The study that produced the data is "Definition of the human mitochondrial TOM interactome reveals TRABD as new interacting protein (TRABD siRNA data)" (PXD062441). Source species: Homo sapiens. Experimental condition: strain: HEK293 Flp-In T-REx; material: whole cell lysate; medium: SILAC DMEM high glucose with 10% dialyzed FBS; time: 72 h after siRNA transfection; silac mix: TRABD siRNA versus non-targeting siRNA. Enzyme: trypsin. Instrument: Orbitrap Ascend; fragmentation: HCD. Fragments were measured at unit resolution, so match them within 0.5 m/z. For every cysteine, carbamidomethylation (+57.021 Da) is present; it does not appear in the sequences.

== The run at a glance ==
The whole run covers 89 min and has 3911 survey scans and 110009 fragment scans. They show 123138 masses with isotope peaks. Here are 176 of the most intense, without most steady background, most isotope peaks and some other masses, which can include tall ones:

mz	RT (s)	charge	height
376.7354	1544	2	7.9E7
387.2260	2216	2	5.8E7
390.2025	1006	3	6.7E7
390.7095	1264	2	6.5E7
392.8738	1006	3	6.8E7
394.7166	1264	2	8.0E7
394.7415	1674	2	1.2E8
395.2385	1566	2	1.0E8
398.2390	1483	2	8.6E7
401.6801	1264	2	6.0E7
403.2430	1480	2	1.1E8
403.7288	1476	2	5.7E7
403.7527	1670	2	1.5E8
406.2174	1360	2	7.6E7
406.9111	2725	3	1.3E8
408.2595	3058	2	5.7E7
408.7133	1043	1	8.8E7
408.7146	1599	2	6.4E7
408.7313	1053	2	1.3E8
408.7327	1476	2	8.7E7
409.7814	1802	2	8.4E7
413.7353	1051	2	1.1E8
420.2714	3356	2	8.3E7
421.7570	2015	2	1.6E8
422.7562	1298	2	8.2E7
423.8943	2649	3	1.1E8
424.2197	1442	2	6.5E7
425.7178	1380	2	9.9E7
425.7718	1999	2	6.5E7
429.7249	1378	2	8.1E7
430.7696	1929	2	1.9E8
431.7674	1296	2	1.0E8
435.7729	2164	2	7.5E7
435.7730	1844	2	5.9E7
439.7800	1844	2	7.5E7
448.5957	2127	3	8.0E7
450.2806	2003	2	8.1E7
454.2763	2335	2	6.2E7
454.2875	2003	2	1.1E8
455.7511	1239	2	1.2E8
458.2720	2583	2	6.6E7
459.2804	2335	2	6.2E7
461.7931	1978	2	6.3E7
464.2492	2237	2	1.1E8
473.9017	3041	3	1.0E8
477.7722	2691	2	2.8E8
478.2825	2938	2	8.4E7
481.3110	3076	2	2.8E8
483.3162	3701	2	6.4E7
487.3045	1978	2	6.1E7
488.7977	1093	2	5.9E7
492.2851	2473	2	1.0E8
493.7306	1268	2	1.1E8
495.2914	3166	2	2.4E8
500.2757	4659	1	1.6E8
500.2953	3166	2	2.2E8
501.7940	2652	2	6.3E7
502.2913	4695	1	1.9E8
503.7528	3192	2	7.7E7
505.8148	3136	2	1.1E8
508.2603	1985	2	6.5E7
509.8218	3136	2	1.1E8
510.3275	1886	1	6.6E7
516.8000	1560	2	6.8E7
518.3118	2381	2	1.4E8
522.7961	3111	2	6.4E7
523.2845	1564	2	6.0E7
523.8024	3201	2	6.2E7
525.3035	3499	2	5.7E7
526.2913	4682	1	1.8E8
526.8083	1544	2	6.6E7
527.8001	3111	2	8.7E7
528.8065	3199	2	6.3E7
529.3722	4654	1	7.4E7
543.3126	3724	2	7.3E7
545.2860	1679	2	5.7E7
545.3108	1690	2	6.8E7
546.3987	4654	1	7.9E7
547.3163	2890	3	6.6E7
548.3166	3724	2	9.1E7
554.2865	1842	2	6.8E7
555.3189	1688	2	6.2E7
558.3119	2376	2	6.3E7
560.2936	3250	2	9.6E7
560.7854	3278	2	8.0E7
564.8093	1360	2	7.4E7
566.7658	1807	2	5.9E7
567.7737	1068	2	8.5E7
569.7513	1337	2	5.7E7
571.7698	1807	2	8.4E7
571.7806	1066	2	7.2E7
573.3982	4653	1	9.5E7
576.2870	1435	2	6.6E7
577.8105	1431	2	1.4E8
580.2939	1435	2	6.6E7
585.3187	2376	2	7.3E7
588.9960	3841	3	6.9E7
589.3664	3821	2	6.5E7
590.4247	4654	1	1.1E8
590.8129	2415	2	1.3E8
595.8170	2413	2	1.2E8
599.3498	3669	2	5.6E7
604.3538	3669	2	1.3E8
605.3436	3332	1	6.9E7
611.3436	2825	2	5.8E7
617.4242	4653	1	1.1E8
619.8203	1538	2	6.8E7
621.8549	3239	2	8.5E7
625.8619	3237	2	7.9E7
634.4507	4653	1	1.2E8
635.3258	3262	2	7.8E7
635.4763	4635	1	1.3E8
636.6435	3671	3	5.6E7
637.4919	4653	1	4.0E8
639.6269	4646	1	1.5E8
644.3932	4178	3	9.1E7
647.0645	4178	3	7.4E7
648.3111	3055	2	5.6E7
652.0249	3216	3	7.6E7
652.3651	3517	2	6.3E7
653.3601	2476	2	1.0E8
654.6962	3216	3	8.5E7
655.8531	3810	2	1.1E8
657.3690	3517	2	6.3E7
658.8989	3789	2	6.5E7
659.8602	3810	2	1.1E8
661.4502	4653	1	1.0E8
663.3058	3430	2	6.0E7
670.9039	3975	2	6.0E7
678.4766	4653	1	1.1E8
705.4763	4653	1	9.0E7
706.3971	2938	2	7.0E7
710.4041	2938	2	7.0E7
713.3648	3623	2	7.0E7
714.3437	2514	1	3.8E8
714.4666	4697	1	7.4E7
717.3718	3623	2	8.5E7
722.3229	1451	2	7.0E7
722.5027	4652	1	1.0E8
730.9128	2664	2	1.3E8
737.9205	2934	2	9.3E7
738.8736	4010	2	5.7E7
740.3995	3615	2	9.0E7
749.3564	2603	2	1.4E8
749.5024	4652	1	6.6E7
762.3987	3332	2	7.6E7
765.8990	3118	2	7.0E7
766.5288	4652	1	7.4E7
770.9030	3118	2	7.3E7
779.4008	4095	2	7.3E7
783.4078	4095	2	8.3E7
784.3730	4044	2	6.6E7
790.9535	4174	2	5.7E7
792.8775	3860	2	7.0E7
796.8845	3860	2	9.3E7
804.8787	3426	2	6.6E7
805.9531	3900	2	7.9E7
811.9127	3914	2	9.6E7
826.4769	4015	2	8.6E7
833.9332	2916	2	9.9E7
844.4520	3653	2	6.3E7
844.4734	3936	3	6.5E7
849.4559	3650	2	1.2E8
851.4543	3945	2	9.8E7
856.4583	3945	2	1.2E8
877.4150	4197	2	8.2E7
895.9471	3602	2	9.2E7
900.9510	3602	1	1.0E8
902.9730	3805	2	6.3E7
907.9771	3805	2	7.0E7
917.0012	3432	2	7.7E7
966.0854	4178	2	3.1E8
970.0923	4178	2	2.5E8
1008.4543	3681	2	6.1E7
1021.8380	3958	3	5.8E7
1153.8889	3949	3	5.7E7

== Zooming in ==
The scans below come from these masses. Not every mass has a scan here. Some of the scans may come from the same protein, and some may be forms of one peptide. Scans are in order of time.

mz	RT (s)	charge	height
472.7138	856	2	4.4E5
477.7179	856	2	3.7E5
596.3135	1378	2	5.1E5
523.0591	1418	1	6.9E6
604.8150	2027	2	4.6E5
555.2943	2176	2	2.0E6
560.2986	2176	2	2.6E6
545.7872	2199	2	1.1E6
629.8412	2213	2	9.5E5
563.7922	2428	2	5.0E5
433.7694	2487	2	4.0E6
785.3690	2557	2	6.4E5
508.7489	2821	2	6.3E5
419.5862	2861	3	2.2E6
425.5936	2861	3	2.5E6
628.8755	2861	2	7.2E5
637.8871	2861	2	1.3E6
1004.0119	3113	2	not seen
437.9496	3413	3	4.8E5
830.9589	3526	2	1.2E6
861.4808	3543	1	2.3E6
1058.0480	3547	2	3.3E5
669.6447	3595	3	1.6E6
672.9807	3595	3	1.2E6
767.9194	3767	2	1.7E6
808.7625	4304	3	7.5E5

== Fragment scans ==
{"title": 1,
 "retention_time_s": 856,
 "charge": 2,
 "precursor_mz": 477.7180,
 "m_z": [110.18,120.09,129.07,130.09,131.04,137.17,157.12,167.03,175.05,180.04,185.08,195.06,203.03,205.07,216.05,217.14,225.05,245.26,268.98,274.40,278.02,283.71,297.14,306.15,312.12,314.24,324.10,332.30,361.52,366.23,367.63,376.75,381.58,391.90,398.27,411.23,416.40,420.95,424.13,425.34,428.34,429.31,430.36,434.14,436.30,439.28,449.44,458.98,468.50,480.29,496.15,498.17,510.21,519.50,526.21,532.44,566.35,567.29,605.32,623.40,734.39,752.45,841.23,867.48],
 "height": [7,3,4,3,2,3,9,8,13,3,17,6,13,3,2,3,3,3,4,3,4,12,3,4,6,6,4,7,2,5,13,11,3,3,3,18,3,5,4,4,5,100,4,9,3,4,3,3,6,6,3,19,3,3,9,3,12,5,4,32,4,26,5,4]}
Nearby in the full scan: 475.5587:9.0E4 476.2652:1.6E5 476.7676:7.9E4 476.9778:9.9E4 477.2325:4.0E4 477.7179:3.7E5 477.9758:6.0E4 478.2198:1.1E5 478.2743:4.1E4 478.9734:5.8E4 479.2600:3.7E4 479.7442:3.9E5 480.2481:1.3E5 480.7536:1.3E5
Assignments:
332.30: y2
429.31: y3
566.35: y4
283.71: y4++
623.40: y5
752.45: y6
867.48: y7
434.14: y7++
203.03: b2
526.21: b5
411.23: y3-H2O
734.39: y6-H2O
185.08: b2-H2O
605.32: b6-H2O
175.05: a2
498.17: a5
376.75: y6++ or b7-H2O++
110.18: imm H
120.09: imm F
430.36: y3 isotope
567.29: y4 isotope
Assignment: SDEGHPFR[Label:13C(6)15N(4)]
Assignment confidence: 99%
Protein: Reticulon-4 (RTN4, Q9NQC3)

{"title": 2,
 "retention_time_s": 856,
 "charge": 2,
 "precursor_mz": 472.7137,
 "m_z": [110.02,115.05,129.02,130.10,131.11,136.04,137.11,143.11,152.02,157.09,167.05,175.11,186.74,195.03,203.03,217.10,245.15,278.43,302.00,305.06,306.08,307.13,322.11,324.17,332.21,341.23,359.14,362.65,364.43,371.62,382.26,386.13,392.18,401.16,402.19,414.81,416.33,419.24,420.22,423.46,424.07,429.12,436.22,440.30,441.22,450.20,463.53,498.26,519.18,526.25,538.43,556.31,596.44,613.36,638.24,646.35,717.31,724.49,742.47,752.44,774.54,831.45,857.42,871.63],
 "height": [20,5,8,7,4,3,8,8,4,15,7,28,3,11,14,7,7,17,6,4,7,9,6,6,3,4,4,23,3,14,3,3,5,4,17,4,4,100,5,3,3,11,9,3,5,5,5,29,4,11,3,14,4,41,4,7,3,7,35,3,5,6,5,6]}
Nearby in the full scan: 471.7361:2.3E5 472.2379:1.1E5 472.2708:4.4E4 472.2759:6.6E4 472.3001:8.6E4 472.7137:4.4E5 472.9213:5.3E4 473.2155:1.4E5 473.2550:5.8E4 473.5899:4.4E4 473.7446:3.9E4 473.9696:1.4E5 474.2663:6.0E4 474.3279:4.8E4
Compared with scan 1, this peptide measures about 10.01 Da lighter. The peaks in common include that scan's b2 and b5. Shifted by that mass: scan 1's y2 to 322.11, y3 to 419.24, y4 to 556.31, y5 to 613.36, y6 to 742.47.
Assignments:
322.11: y2
419.24: y3
556.31: y4
613.36: y5
307.13: y5++
742.47: y6
371.62: y6++
857.42: y7
429.12: y7++
203.03: b2
332.21: b3
526.25: b5
157.09: y1-H2O
402.19: y3-NH3
362.65: y6-H2O++
498.26: a5
175.11: y1 or a2
110.02: imm H
420.22: y3 isotope
Assignment: SDEGHPFR
Assignment confidence: 99%
Protein: Reticulon-4 (RTN4, Q9NQC3)

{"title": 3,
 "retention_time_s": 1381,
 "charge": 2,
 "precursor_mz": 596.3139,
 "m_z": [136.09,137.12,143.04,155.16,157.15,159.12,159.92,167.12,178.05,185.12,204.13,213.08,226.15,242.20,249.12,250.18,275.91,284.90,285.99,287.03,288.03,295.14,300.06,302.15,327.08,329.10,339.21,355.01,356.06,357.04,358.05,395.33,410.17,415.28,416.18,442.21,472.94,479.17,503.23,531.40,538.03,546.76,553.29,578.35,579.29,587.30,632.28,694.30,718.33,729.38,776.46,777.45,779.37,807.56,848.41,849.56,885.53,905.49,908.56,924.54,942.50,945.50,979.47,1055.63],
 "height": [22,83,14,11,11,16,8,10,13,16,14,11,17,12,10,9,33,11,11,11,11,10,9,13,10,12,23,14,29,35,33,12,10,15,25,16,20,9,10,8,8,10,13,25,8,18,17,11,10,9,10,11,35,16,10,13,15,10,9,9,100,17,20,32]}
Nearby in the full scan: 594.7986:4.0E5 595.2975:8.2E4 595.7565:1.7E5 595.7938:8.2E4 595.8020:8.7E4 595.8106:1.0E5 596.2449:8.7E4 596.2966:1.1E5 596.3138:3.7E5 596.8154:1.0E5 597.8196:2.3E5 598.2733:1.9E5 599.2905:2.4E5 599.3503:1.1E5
Assignments:
155.16: y1
242.20: y2
329.10: y3
416.18: y4
531.40: y5
632.28: y6
779.37: y7
942.50: y8
1055.63: y9
776.46: b6
137.12: y1-H2O
395.33: b3-H2O
587.30: p-H2O++
136.09: imm Y
Assignment: K[Label:13C(6)15N(2)]IYFTDSSSK[Label:13C(6)15N(2)]
Assignment confidence: 99%
Protein: Adipocyte plasma membrane-associated protein (APMAP, Q9HDC9)

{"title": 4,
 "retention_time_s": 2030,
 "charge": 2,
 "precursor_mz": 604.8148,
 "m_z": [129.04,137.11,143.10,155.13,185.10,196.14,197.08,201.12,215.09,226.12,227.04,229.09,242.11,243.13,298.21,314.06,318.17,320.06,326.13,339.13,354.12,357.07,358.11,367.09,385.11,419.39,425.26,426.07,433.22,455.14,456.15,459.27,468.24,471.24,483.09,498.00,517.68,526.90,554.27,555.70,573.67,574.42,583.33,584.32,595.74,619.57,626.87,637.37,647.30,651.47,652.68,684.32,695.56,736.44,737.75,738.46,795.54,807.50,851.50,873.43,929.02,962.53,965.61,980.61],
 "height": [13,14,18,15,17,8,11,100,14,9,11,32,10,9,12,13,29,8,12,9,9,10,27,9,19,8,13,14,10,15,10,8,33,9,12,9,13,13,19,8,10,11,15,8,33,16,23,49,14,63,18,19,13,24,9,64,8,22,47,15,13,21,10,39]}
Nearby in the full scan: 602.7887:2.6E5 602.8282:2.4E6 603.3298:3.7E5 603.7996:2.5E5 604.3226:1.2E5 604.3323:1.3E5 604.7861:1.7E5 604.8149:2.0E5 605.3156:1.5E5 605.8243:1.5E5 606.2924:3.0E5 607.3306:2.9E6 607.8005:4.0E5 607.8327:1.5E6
Assignments:
155.13: y1
226.12: y2
354.12: y3
425.26: y4
554.27: y5
651.47: y6
738.46: y7
851.50: y8
980.61: y9
229.09: b2
358.11: b3
471.24: b4
137.11: y1-H2O
962.53: y9-H2O
637.37: b6-H2O
201.12: a2
595.74: p-H2O++
Assignment: DIELSPEAQAK[Label:13C(6)15N(2)]
Assignment confidence: 99%
Protein: Monofunctional C1-tetrahydrofolate synthase, mitochondrial (MTHFD1L, Q6UB35)

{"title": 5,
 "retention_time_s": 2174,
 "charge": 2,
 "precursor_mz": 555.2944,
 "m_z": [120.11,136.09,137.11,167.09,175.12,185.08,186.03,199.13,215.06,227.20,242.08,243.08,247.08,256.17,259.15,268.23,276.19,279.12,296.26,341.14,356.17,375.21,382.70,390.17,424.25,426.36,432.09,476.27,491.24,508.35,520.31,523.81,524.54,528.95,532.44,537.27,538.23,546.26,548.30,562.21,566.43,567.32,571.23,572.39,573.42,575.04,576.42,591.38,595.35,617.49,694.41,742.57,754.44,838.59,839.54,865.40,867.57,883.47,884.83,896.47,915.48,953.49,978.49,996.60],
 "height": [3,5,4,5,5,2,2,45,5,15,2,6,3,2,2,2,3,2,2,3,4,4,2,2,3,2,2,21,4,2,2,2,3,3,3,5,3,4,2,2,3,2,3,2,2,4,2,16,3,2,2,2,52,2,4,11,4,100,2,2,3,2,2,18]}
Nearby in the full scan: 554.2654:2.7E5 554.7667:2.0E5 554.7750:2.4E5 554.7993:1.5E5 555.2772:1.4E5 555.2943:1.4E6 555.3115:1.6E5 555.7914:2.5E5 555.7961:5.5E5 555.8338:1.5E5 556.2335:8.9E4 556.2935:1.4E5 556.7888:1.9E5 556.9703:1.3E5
Assignments:
175.12: y1
276.19: y2
375.21: y3
476.27: y4
591.38: y5
296.26: y5++
754.44: y6
883.47: y7
996.60: y8
227.20: b2
356.17: b3
259.15: y2-NH3
865.40: y7-H2O
978.49: y8-H2O
199.13: a2
546.26: p-H2O++
136.09: imm Y
Assignment: LLEYDTVTR
Assignment confidence: 99%
Protein: Adipocyte plasma membrane-associated protein (APMAP, Q9HDC9)

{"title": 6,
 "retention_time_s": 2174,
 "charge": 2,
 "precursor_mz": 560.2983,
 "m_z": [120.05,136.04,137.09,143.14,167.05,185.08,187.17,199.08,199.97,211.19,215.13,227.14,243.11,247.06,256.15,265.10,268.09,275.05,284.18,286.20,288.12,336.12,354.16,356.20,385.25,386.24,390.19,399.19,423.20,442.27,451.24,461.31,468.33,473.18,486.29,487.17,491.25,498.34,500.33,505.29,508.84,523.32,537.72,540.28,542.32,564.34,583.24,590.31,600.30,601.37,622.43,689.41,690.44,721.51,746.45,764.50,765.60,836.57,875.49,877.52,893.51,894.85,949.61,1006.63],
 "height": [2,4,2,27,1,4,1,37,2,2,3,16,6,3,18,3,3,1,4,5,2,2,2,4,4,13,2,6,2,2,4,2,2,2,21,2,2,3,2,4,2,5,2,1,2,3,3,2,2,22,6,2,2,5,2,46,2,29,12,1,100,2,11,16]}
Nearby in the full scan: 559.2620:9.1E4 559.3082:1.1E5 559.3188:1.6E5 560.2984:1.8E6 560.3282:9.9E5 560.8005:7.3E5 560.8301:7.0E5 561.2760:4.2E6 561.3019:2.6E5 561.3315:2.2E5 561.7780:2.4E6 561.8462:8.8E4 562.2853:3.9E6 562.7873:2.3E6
Compared with scan 5, the neutral mass is about 10.01 Da heavier. Shared peaks include scan 5's b2 and b3. Moved by the same mass: scan 5's y1 to 185.08, y2 to 286.20, y3 to 385.25, y4 to 486.29, y5 to 601.37.
Assignments:
185.08: y1
286.20: y2
385.25: y3
486.29: y4
601.37: y5
764.50: y6
893.51: y7
1006.63: y8
227.14: b2
356.20: b3
268.09: y2-H2O
583.24: y5-H2O
746.45: y6-H2O
875.49: y7-H2O
199.08: a2
136.04: imm Y
487.17: y4 isotope
765.60: y6 isotope
Assignment: LLEYDTVTR[Label:13C(6)15N(4)]
Assignment confidence: 99%
Protein: Adipocyte plasma membrane-associated protein (APMAP, Q9HDC9)

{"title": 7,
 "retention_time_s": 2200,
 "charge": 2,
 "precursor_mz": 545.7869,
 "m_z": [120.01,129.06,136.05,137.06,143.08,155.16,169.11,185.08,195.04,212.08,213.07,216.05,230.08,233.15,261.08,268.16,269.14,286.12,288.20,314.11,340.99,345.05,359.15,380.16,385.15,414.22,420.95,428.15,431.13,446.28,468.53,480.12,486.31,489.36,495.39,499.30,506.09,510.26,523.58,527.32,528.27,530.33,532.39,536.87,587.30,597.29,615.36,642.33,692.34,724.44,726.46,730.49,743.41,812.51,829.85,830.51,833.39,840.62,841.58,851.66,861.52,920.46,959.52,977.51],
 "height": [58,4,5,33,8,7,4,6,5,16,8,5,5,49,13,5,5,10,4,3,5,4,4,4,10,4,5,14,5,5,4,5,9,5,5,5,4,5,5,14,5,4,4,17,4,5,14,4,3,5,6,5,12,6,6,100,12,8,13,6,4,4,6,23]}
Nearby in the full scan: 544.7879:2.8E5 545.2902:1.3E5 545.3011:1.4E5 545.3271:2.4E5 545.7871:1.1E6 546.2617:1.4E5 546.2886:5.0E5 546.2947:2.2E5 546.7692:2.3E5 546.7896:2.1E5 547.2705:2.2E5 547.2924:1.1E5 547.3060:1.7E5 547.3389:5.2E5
Assignments:
155.16: y1
286.12: y2
385.15: y3
486.31: y4
615.36: y5
743.41: y6
830.51: y7
977.51: y8
489.36: y8++
261.08: b2
137.06: y1-H2O
268.16: y2-H2O
269.14: y2-NH3
597.29: y5-H2O
726.46: y6-NH3
812.51: y7-H2O
959.52: y8-H2O
587.30: b5-H2O
233.15: a2
536.87: p-H2O++
120.01: imm F
Assignment: LFSQETVMK[Label:13C(6)15N(2)]
Assignment confidence: 99%
Protein: Adipocyte plasma membrane-associated protein (APMAP, Q9HDC9)

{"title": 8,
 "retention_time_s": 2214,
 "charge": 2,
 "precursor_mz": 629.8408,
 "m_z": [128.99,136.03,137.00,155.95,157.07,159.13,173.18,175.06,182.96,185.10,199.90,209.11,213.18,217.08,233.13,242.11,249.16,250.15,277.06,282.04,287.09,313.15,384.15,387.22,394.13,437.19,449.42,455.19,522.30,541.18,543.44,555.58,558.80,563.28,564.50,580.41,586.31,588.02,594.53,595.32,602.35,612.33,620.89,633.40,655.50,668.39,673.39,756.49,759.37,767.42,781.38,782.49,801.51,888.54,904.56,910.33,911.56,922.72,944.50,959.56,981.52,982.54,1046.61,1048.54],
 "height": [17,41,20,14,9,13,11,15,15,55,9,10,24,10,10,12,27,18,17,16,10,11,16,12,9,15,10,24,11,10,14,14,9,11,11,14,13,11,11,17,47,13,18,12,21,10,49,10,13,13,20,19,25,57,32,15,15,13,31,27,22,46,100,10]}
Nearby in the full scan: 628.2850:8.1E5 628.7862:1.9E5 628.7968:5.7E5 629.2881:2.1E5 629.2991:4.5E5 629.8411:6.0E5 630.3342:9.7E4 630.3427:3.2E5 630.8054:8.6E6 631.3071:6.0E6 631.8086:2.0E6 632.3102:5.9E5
Assignments:
185.10: y1
313.15: y2
384.15: y3
455.19: y4
602.35: y5
673.39: y6
801.51: y7
888.54: y8
959.56: y9
1046.61: y10
580.41: y11++
213.18: b2
586.31: b6
620.89: p-H2O++
Assignment: VLSASQAFAAQR[Label:13C(6)15N(4)]
Assignment confidence: 99%
Protein: 1-acyl-sn-glycerol-3-phosphate acyltransferase epsilon (AGPAT5, Q9NUQ2)

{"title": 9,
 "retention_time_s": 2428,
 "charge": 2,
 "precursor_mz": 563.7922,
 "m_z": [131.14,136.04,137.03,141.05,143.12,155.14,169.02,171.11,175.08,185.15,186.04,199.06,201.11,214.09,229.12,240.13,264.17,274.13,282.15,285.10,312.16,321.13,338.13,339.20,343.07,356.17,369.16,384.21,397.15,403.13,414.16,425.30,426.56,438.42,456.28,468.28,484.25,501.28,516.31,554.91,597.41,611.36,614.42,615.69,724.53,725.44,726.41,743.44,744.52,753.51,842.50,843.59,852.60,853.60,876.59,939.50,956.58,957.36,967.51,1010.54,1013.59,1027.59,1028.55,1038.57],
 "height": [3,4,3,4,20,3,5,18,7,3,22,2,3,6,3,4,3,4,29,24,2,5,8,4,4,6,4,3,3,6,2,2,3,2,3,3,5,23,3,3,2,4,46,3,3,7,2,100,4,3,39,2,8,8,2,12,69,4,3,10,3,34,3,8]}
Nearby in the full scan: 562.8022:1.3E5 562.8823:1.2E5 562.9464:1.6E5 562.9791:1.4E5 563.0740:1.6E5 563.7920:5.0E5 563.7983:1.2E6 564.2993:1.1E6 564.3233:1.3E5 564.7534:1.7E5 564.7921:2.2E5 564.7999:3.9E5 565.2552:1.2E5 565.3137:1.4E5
Assignments:
175.08: y1
338.13: y2
501.28: y3
614.42: y4
743.44: y5
842.50: y6
956.58: y7
1027.59: y8
171.11: b2
285.10: b3
384.21: b4
484.25: y3-NH3
597.41: y4-NH3
725.44: y5-H2O
939.50: y7-NH3
1010.54: y8-NH3
143.12: a2
136.04: imm Y
744.52: y5 isotope
843.59: y6 isotope
1028.55: y8 isotope
Assignment: VANVELYYR
Assignment confidence: 90%
Protein: Clathrin heavy chain 1 (CLTC, Q00610)

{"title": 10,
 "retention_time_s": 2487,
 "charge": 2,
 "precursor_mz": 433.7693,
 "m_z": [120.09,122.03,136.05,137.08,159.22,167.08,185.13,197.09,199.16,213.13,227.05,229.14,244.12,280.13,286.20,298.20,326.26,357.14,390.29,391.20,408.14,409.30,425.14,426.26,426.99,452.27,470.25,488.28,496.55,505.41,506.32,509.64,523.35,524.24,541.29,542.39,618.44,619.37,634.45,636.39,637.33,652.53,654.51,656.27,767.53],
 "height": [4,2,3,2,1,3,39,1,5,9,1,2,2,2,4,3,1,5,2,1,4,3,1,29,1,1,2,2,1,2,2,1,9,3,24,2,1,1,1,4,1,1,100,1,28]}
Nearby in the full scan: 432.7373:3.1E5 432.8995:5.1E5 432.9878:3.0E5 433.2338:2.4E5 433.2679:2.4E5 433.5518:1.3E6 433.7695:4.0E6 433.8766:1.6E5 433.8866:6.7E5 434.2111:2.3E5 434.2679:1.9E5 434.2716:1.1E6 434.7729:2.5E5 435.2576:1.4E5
Assignments:
426.26: y3
541.29: y4
654.51: y5
767.53: y6
213.13: b2
167.08: y1-H2O
280.13: y2-H2O
523.35: y4-H2O
636.39: y5-H2O
185.13: y1 or a2
542.39: y4 isotope
Assignment: VLLDQLR[Label:13C(6)15N(4)]
Assignment confidence: 99%
Protein: Adipocyte plasma membrane-associated protein (APMAP, Q9HDC9)

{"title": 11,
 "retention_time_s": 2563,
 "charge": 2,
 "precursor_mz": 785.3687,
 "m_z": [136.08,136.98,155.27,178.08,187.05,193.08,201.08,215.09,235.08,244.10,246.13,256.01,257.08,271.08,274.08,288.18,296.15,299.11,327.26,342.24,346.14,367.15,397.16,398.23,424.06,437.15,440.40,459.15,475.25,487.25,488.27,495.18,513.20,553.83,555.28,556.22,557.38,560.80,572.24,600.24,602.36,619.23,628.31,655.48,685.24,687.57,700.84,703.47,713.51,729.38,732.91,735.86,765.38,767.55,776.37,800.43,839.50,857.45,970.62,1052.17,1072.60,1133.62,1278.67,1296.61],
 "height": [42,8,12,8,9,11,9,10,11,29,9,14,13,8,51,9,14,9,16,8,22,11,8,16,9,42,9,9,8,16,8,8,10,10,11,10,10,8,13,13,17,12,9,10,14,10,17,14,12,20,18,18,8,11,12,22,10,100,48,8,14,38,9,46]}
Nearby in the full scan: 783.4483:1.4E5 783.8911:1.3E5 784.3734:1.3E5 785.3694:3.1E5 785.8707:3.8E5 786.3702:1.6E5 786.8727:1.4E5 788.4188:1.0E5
Assignments:
155.27: y1
327.26: y3
398.23: y4
513.20: y5
628.31: y6
729.38: y7
800.43: y8
857.45: y9
970.62: y10
1133.62: y11
1296.61: y12
274.08: b2
437.15: b3
600.24: b4
495.18: y5-H2O
1278.67: y12-H2O
246.13: a2
572.24: a4
776.37: p-H2O++
136.08: imm Y
Assignment: LCYYIGATDDAATK[Label:13C(6)15N(2)]
Assignment confidence: 99%
Protein: Mesencephalic astrocyte-derived neurotrophic factor (MANF, P55145)

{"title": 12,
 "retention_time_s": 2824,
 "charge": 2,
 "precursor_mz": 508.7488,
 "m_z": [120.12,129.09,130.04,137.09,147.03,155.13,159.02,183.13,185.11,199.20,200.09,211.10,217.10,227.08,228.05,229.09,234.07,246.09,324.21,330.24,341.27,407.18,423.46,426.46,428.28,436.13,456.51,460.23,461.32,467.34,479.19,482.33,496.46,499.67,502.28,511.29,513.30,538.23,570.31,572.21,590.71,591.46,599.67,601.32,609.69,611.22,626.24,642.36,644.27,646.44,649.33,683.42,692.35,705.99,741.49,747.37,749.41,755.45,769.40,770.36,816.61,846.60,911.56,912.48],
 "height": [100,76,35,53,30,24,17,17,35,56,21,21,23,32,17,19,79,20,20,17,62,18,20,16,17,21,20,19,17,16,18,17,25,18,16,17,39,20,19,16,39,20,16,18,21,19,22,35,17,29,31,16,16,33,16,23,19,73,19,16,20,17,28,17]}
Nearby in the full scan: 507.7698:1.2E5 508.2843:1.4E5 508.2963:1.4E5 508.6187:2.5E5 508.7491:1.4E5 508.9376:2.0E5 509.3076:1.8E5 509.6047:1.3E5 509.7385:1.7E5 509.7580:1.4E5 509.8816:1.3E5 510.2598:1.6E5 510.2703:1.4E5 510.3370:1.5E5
Assignments:
155.13: y1
341.27: y2
513.30: y4
642.36: y5
755.45: y6
137.09: y1-H2O
324.21: y2-NH3
234.07: a2
499.67: p-H2O++
120.12: imm F
159.02: imm W
Assignment: NFLEGDWK[Label:13C(6)15N(2)]
Assignment confidence: 99%
Protein: Endophilin-B2 (SH3GLB2, Q9NR46)

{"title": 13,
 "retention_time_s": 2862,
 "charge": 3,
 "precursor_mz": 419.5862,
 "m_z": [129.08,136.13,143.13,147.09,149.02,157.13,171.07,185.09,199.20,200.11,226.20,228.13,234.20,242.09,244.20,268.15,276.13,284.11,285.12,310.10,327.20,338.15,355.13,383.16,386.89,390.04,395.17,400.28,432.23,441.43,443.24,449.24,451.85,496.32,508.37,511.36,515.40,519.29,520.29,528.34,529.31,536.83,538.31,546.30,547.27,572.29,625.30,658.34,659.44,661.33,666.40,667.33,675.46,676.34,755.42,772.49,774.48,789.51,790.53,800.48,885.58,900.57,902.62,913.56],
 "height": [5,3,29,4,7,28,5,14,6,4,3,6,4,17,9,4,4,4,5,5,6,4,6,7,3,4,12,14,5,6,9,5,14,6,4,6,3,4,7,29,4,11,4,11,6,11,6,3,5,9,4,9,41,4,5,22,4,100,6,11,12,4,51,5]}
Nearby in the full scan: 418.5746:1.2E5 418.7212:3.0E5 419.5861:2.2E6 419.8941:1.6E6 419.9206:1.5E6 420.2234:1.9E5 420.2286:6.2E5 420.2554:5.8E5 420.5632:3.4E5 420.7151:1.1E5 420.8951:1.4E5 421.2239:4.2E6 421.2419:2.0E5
Assignments:
147.09: y1
244.20: y2
400.28: y3
528.34: y4
675.46: y5
789.51: y6
395.17: y6++
902.62: y7
451.85: y7++
508.37: y8++
536.83: y9++
572.29: y10++
185.09: b2
242.09: b3
129.08: y1-H2O
511.36: y4-NH3
157.13: a2
443.24: y7-NH3++ or y7-H2O++
529.31: y4 isotope
676.34: y5 isotope
790.53: y6 isotope
Assignment: LAGIINFQRPK
Assignment confidence: 99%
Protein: 26S proteasome non-ATPase regulatory subunit 12 (PSMD12, O00232)

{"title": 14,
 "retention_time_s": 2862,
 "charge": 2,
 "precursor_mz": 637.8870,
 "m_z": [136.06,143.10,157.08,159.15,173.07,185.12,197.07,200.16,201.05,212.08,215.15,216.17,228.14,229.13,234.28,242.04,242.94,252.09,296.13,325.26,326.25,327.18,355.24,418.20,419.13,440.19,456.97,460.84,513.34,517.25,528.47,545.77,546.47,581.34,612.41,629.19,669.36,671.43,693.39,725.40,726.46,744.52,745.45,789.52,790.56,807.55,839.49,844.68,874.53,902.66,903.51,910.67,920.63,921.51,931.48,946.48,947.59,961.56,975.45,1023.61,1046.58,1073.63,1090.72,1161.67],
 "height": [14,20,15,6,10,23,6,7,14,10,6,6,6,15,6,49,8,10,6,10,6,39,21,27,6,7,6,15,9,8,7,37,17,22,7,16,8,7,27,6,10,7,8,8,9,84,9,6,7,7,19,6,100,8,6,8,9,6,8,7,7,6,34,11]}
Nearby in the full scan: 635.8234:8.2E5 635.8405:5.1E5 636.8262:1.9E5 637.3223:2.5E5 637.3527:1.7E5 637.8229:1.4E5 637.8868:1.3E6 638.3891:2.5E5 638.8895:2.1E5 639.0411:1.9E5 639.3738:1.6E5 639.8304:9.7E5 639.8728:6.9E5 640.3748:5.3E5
Relative to scan 13, the neutral mass is about 18.02 Da heavier. The peaks in common include scan 13's b2 and b3. Moved by the same mass: that scan's y3 to 418.20, y4 to 546.47, y5 to 693.39, y6 to 807.55, y7 to 920.63.
Assignments:
252.09: y2
418.20: y3
546.47: y4
693.39: y5
807.55: y6
920.63: y7
460.84: y7++
517.25: y8++
1090.72: y9
545.77: y9++
1161.67: y10
581.34: y10++
185.12: b2
242.04: b3
355.24: b4
1023.61: b9
234.28: y2-H2O
528.47: y4-H2O
903.51: y7-NH3
1073.63: y9-NH3
839.49: b8-H2O
157.08: a2
327.18: a4
629.19: p-H2O++
419.13: y3 isotope
921.51: y7 isotope
Assignment: LAGIINFQR[Label:13C(6)15N(4)]PK[Label:13C(6)15N(2)]
Assignment confidence: 99%
Protein: 26S proteasome non-ATPase regulatory subunit 12 (PSMD12, O00232)

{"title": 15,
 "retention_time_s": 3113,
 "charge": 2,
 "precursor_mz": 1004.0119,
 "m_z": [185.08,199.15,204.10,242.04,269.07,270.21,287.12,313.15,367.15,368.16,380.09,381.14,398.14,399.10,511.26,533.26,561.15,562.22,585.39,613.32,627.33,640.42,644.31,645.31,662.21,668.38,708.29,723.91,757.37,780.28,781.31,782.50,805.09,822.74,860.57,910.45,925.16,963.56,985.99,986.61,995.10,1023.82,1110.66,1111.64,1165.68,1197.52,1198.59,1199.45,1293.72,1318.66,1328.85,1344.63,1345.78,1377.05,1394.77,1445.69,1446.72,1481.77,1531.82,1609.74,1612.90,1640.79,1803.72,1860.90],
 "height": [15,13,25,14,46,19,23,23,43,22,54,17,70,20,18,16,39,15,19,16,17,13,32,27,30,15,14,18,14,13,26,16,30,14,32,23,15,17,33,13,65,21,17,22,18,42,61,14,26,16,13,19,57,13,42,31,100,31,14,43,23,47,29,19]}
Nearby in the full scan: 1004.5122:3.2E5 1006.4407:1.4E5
Assignments:
185.08: y1
511.26: y3
640.42: y4
963.56: y7
533.26: y8++
1165.68: y9
1293.72: y10
1394.77: y11
1531.82: y12
242.04: b2
313.15: b3
613.32: b5
585.39: a5
995.10: p-H2O++
Assignment: LQAYHTQTTPLIEYYR[Label:13C(6)15N(4)]
Assignment confidence: 99%
Protein: Adenylate kinase 2, mitochondrial (AK2, P54819)

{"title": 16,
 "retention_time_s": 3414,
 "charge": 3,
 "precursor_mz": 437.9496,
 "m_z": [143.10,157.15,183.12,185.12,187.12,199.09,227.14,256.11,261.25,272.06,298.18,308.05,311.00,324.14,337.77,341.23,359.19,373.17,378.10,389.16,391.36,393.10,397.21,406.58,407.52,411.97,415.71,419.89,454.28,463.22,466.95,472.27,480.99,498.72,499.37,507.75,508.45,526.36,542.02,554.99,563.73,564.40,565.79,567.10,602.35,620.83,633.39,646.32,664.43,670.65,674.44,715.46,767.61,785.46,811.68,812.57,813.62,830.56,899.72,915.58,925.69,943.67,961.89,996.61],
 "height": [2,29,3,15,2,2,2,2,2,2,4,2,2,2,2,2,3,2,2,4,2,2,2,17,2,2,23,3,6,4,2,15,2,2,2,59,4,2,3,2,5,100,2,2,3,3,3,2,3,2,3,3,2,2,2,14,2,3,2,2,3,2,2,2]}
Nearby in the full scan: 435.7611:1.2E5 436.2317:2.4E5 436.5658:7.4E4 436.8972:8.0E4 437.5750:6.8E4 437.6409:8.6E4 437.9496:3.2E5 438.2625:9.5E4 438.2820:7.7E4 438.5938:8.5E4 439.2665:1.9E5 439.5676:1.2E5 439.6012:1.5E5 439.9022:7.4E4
Assignments:
454.28: y4
830.56: y7
415.71: y7++
943.67: y8
472.27: y8++
507.75: y9++
620.83: y11++
298.18: b3
602.35: y5-H2O
715.46: y6-H2O
812.57: y7-H2O
996.61: y9-H2O
674.44: b7-H2O
157.15: a2
185.12: y1 or b2
564.40: y10++ or b11++
813.62: y7-H2O isotope
Assignment: ALLALPIR[Label:13C(6)15N(4)]PATR[Label:13C(6)15N(4)]
Assignment confidence: 99%
Protein: Retrotransposon Gag-like protein 8C (RTL8C, A6ZKI3)

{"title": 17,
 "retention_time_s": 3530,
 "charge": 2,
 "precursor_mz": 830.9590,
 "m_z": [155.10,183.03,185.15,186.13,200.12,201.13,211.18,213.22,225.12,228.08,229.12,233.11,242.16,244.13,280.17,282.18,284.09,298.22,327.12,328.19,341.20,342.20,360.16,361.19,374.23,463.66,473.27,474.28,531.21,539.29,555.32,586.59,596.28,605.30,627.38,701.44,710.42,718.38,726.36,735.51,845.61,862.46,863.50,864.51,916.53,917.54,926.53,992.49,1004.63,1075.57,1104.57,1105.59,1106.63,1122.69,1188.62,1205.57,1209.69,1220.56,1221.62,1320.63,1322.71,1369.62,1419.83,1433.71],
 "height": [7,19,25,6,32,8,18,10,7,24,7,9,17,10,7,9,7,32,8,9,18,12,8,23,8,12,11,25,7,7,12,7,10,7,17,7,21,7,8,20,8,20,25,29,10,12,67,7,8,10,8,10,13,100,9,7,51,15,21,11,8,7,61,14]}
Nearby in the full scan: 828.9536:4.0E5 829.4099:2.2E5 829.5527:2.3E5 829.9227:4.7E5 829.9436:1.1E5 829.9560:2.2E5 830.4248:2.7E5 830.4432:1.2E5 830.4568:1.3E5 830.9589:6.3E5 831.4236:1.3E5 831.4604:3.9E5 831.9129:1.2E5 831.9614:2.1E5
Assignments:
185.15: y1
627.38: y5
926.53: y8
1122.69: y10
1209.69: y11
605.30: y11++
1322.71: y12
1419.83: y13
710.42: y13++
242.16: b2
539.29: b5
735.51: b7
1104.57: y10-H2O
1105.59: y10-NH3
701.44: y13-H2O++
225.12: b2-NH3
718.38: b7-NH3
Assignment: LQPLSPVPSDIEISR[Label:13C(6)15N(4)]
Assignment confidence: 99%
Protein: Monofunctional C1-tetrahydrofolate synthase, mitochondrial (MTHFD1L, Q6UB35)

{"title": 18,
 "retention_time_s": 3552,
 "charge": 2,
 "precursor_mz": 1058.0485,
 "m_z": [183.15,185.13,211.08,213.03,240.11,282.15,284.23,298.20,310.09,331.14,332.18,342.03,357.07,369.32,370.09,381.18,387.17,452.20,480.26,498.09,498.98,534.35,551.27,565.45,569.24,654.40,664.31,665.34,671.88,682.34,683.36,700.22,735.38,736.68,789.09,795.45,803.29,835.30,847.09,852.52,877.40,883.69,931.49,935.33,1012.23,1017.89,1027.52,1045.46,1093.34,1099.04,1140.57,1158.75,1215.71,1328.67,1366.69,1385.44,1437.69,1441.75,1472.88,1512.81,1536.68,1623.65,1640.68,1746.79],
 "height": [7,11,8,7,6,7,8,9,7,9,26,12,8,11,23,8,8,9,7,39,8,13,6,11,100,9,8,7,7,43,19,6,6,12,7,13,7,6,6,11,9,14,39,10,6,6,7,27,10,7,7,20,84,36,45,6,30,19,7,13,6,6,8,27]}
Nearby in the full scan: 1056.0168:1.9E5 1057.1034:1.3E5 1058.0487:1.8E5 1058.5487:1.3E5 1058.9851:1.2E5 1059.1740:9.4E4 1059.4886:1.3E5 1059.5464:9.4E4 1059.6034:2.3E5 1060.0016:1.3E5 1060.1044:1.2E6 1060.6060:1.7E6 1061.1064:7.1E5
Assignments:
683.36: y6
1140.57: y11
1366.69: y13
1437.69: y14
1536.68: y15
1746.79: y17
298.20: b3
369.32: b4
569.24: y5-NH3
795.45: y7-NH3
1512.81: b16-NH3
551.27: a6
185.13: y1 or b2
Assignment: ALLAPLVAPEAGEAEPGSQER[Label:13C(6)15N(4)]
Assignment confidence: 99%
Protein: Kinesin light chain 2 (KLC2, Q9H0B6)

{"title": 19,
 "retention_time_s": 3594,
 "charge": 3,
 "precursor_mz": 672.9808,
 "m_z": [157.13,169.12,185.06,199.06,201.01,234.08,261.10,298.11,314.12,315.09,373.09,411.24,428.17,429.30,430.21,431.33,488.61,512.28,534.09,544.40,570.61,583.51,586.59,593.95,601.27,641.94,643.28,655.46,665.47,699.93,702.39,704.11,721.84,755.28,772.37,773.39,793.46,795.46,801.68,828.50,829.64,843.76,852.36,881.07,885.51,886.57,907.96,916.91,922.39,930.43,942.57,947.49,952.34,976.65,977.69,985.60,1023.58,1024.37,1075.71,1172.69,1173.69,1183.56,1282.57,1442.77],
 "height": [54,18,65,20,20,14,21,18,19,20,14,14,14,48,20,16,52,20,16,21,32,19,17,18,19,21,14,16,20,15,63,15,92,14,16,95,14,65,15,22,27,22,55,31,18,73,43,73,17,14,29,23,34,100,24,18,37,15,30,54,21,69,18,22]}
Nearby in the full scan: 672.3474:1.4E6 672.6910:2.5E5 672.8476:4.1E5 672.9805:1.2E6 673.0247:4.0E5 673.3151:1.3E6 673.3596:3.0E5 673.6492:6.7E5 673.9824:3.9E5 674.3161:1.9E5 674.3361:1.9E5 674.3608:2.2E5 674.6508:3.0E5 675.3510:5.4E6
Assignments:
298.11: y2
429.30: y3
544.40: y4
601.27: y5
702.39: y6
773.39: y7
886.57: y8
1023.58: y9
512.28: y9++
1183.56: y10
1282.57: y11
641.94: y11++
1442.77: y12
721.84: y12++
795.46: y13++
852.36: y14++
952.34: y16++
314.12: b3
428.17: b4
583.51: y10-H2O++
699.93: b12-H2O++
157.13: a2
185.06: y1 or b2
411.24: b4-NH3 or y3-H2O
907.96: b16-H2O++ or y15-H2O++
916.91: y15++ or b16++
Assignment: LAENFCVCHLATGDMLR[Label:13C(6)15N(4)]
Assignment confidence: 99%
Protein: Adenylate kinase 2, mitochondrial (AK2, P54819)

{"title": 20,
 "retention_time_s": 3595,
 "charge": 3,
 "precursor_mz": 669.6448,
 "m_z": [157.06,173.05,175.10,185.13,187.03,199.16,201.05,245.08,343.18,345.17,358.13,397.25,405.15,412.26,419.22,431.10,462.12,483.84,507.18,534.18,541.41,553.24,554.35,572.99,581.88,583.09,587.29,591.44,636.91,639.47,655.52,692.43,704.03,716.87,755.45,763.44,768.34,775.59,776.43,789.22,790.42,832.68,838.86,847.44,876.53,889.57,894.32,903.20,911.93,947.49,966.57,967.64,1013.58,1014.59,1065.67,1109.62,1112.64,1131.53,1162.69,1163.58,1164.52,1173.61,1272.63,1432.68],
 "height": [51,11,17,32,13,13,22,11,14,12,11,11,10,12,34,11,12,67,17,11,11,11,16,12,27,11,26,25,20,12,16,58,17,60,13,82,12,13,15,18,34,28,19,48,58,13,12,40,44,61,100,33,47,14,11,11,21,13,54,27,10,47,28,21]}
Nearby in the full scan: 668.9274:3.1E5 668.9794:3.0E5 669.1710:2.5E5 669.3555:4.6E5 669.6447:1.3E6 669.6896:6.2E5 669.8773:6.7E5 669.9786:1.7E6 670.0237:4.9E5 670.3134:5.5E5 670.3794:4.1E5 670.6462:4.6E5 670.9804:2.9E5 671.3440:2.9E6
Compared with scan 19, this peptide measures about 10.01 Da lighter. Shifted by that mass: scan 19's y3 to 419.22, y5 to 591.44, y6 to 692.43, y7 to 763.44, y8 to 876.53.
Assignments:
175.10: y1
419.22: y3
591.44: y5
692.43: y6
763.44: y7
876.53: y8
1013.58: y9
507.18: y9++
1173.61: y10
587.29: y10++
1272.63: y11
636.91: y11++
1432.68: y12
716.87: y12++
790.42: y13++
847.44: y14++
911.93: y15++
947.49: y16++
185.13: b2
1131.53: b9
157.06: a2 or y1-H2O
1014.59: y9 isotope
Assignment: LAENFCVCHLATGDMLR
Assignment confidence: 99%
Protein: Adenylate kinase 2, mitochondrial (AK2, P54819)

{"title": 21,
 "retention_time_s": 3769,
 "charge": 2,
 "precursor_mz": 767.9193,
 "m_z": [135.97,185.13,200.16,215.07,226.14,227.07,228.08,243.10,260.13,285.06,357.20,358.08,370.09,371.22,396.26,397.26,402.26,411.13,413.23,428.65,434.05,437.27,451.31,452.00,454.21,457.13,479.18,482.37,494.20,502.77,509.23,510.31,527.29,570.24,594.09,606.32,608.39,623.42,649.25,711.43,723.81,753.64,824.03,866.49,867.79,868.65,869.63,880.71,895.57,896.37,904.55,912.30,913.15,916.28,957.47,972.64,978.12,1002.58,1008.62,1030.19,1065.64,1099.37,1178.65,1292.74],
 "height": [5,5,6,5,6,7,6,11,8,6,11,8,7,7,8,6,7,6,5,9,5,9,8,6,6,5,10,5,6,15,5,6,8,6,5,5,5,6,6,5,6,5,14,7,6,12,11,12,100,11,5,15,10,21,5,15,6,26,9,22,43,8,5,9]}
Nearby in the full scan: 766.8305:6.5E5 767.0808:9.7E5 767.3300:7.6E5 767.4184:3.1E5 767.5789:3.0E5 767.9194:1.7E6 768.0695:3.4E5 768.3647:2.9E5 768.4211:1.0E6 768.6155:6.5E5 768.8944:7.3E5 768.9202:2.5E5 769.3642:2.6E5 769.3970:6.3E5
Assignments:
185.13: y1
895.57: y7
1008.62: y8
1065.64: y9
1178.65: y10
1292.74: y11
711.43: y12++
243.10: b2
357.20: b3
527.29: b5
866.49: b8
226.14: b2-NH3
509.23: b5-H2O
510.31: b5-NH3
623.42: b6-NH3
Assignment: LENLGIPEEELLR[Label:13C(6)15N(4)]
Assignment confidence: 99%
Protein: Protein Dr1 (DR1, Q01658)

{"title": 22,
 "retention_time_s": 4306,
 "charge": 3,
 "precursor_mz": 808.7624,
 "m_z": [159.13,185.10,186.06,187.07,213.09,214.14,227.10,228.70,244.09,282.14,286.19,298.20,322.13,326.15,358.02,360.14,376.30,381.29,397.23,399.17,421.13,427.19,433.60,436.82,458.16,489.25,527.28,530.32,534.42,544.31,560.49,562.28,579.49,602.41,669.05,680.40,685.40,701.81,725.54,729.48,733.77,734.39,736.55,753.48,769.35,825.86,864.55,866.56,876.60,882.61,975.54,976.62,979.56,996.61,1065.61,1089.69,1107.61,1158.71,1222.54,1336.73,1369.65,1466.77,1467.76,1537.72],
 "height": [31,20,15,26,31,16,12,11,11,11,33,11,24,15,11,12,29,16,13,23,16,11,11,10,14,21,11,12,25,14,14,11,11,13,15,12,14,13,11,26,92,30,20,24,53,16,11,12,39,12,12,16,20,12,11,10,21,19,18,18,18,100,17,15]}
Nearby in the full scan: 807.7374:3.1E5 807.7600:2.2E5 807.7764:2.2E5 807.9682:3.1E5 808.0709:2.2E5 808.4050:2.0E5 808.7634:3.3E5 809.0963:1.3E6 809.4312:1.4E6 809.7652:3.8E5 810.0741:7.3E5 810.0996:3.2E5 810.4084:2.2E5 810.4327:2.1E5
Assignments:
185.10: y1
322.13: y2
421.13: y3
534.42: y4
736.55: y6
864.55: y7
1107.61: y9
1222.54: y10
1369.65: y11
685.40: y11++
1466.77: y12
733.77: y12++
1537.72: y13
769.35: y13++
825.86: y14++
882.61: y15++
187.07: b2
286.19: b3
399.17: b4
562.28: b5
975.54: y8-H2O
381.29: b4-H2O
544.31: b5-H2O
159.13: a2
1467.76: y12 isotope
Assignment: SVVLYVILAPFDNEQSDLVHR[Label:13C(6)15N(4)]
Assignment confidence: 99%
Protein: 26S proteasome non-ATPase regulatory subunit 12 (PSMD12, O00232)

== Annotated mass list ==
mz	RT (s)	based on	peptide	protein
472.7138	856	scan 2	SDEGHPFR	RTN4
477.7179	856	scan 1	SDEGHPFR[Label:13C(6)15N(4)]	RTN4
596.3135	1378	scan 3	K[Label:13C(6)15N(2)]IYFTDSSSK[Label:13C(6)15N(2)]	APMAP
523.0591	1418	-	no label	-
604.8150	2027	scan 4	DIELSPEAQAK[Label:13C(6)15N(2)]	MTHFD1L
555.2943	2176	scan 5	LLEYDTVTR	APMAP
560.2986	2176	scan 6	LLEYDTVTR[Label:13C(6)15N(4)]	APMAP
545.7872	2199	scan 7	LFSQETVMK[Label:13C(6)15N(2)]	APMAP
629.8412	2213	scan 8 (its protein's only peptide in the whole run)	VLSASQAFAAQR[Label:13C(6)15N(4)]	AGPAT5 (rests on one peptide)
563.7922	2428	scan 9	VANVELYYR	CLTC
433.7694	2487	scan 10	VLLDQLR[Label:13C(6)15N(4)]	APMAP
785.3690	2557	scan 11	LCYYIGATDDAATK[Label:13C(6)15N(2)]	MANF
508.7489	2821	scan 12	NFLEGDWK[Label:13C(6)15N(2)]	SH3GLB2
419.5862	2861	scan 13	LAGIINFQRPK	PSMD12
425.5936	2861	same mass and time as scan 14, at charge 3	LAGIINFQR[Label:13C(6)15N(4)]PK[Label:13C(6)15N(2)]	PSMD12
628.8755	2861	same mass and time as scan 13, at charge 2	LAGIINFQRPK	PSMD12
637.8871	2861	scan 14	LAGIINFQR[Label:13C(6)15N(4)]PK[Label:13C(6)15N(2)]	PSMD12
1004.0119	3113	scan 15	LQAYHTQTTPLIEYYR[Label:13C(6)15N(4)]	AK2
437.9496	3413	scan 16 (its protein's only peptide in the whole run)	ALLALPIR[Label:13C(6)15N(4)]PATR[Label:13C(6)15N(4)]	RTL8C (rests on one peptide)
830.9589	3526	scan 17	LQPLSPVPSDIEISR[Label:13C(6)15N(4)]	MTHFD1L
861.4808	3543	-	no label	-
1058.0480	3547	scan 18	ALLAPLVAPEAGEAEPGSQER[Label:13C(6)15N(4)]	KLC2
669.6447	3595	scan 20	LAENFCVCHLATGDMLR	AK2
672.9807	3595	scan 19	LAENFCVCHLATGDMLR[Label:13C(6)15N(4)]	AK2
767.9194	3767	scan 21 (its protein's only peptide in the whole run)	LENLGIPEEELLR[Label:13C(6)15N(4)]	DR1 (rests on one peptide)
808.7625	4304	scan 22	SVVLYVILAPFDNEQSDLVHR[Label:13C(6)15N(4)]	PSMD12

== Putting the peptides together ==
- Scans 3, 5, 6, 7 and 10: 4 peptides of Adipocyte plasma membrane-associated protein (APMAP, Q9HDC9). These scans cover residues 211-220, 239-247, 251-257 and 348-356 of its 416 residues.
- Scans 4 and 17: 2 peptides of Monofunctional C1-tetrahydrofolate synthase, mitochondrial (MTHFD1L, Q6UB35). These scans cover residues 353-367 and 881-891 of its 978 residues.
- Scans 13, 14 and 22: 2 peptides of 26S proteasome non-ATPase regulatory subunit 12 (PSMD12, O00232). These scans cover residues 269-289 and 409-419 of its 456 residues.
- Scans 15, 19 and 20: 2 peptides of Adenylate kinase 2, mitochondrial (AK2, P54819). These scans cover residues 35-51 and 187-202 of its 239 residues.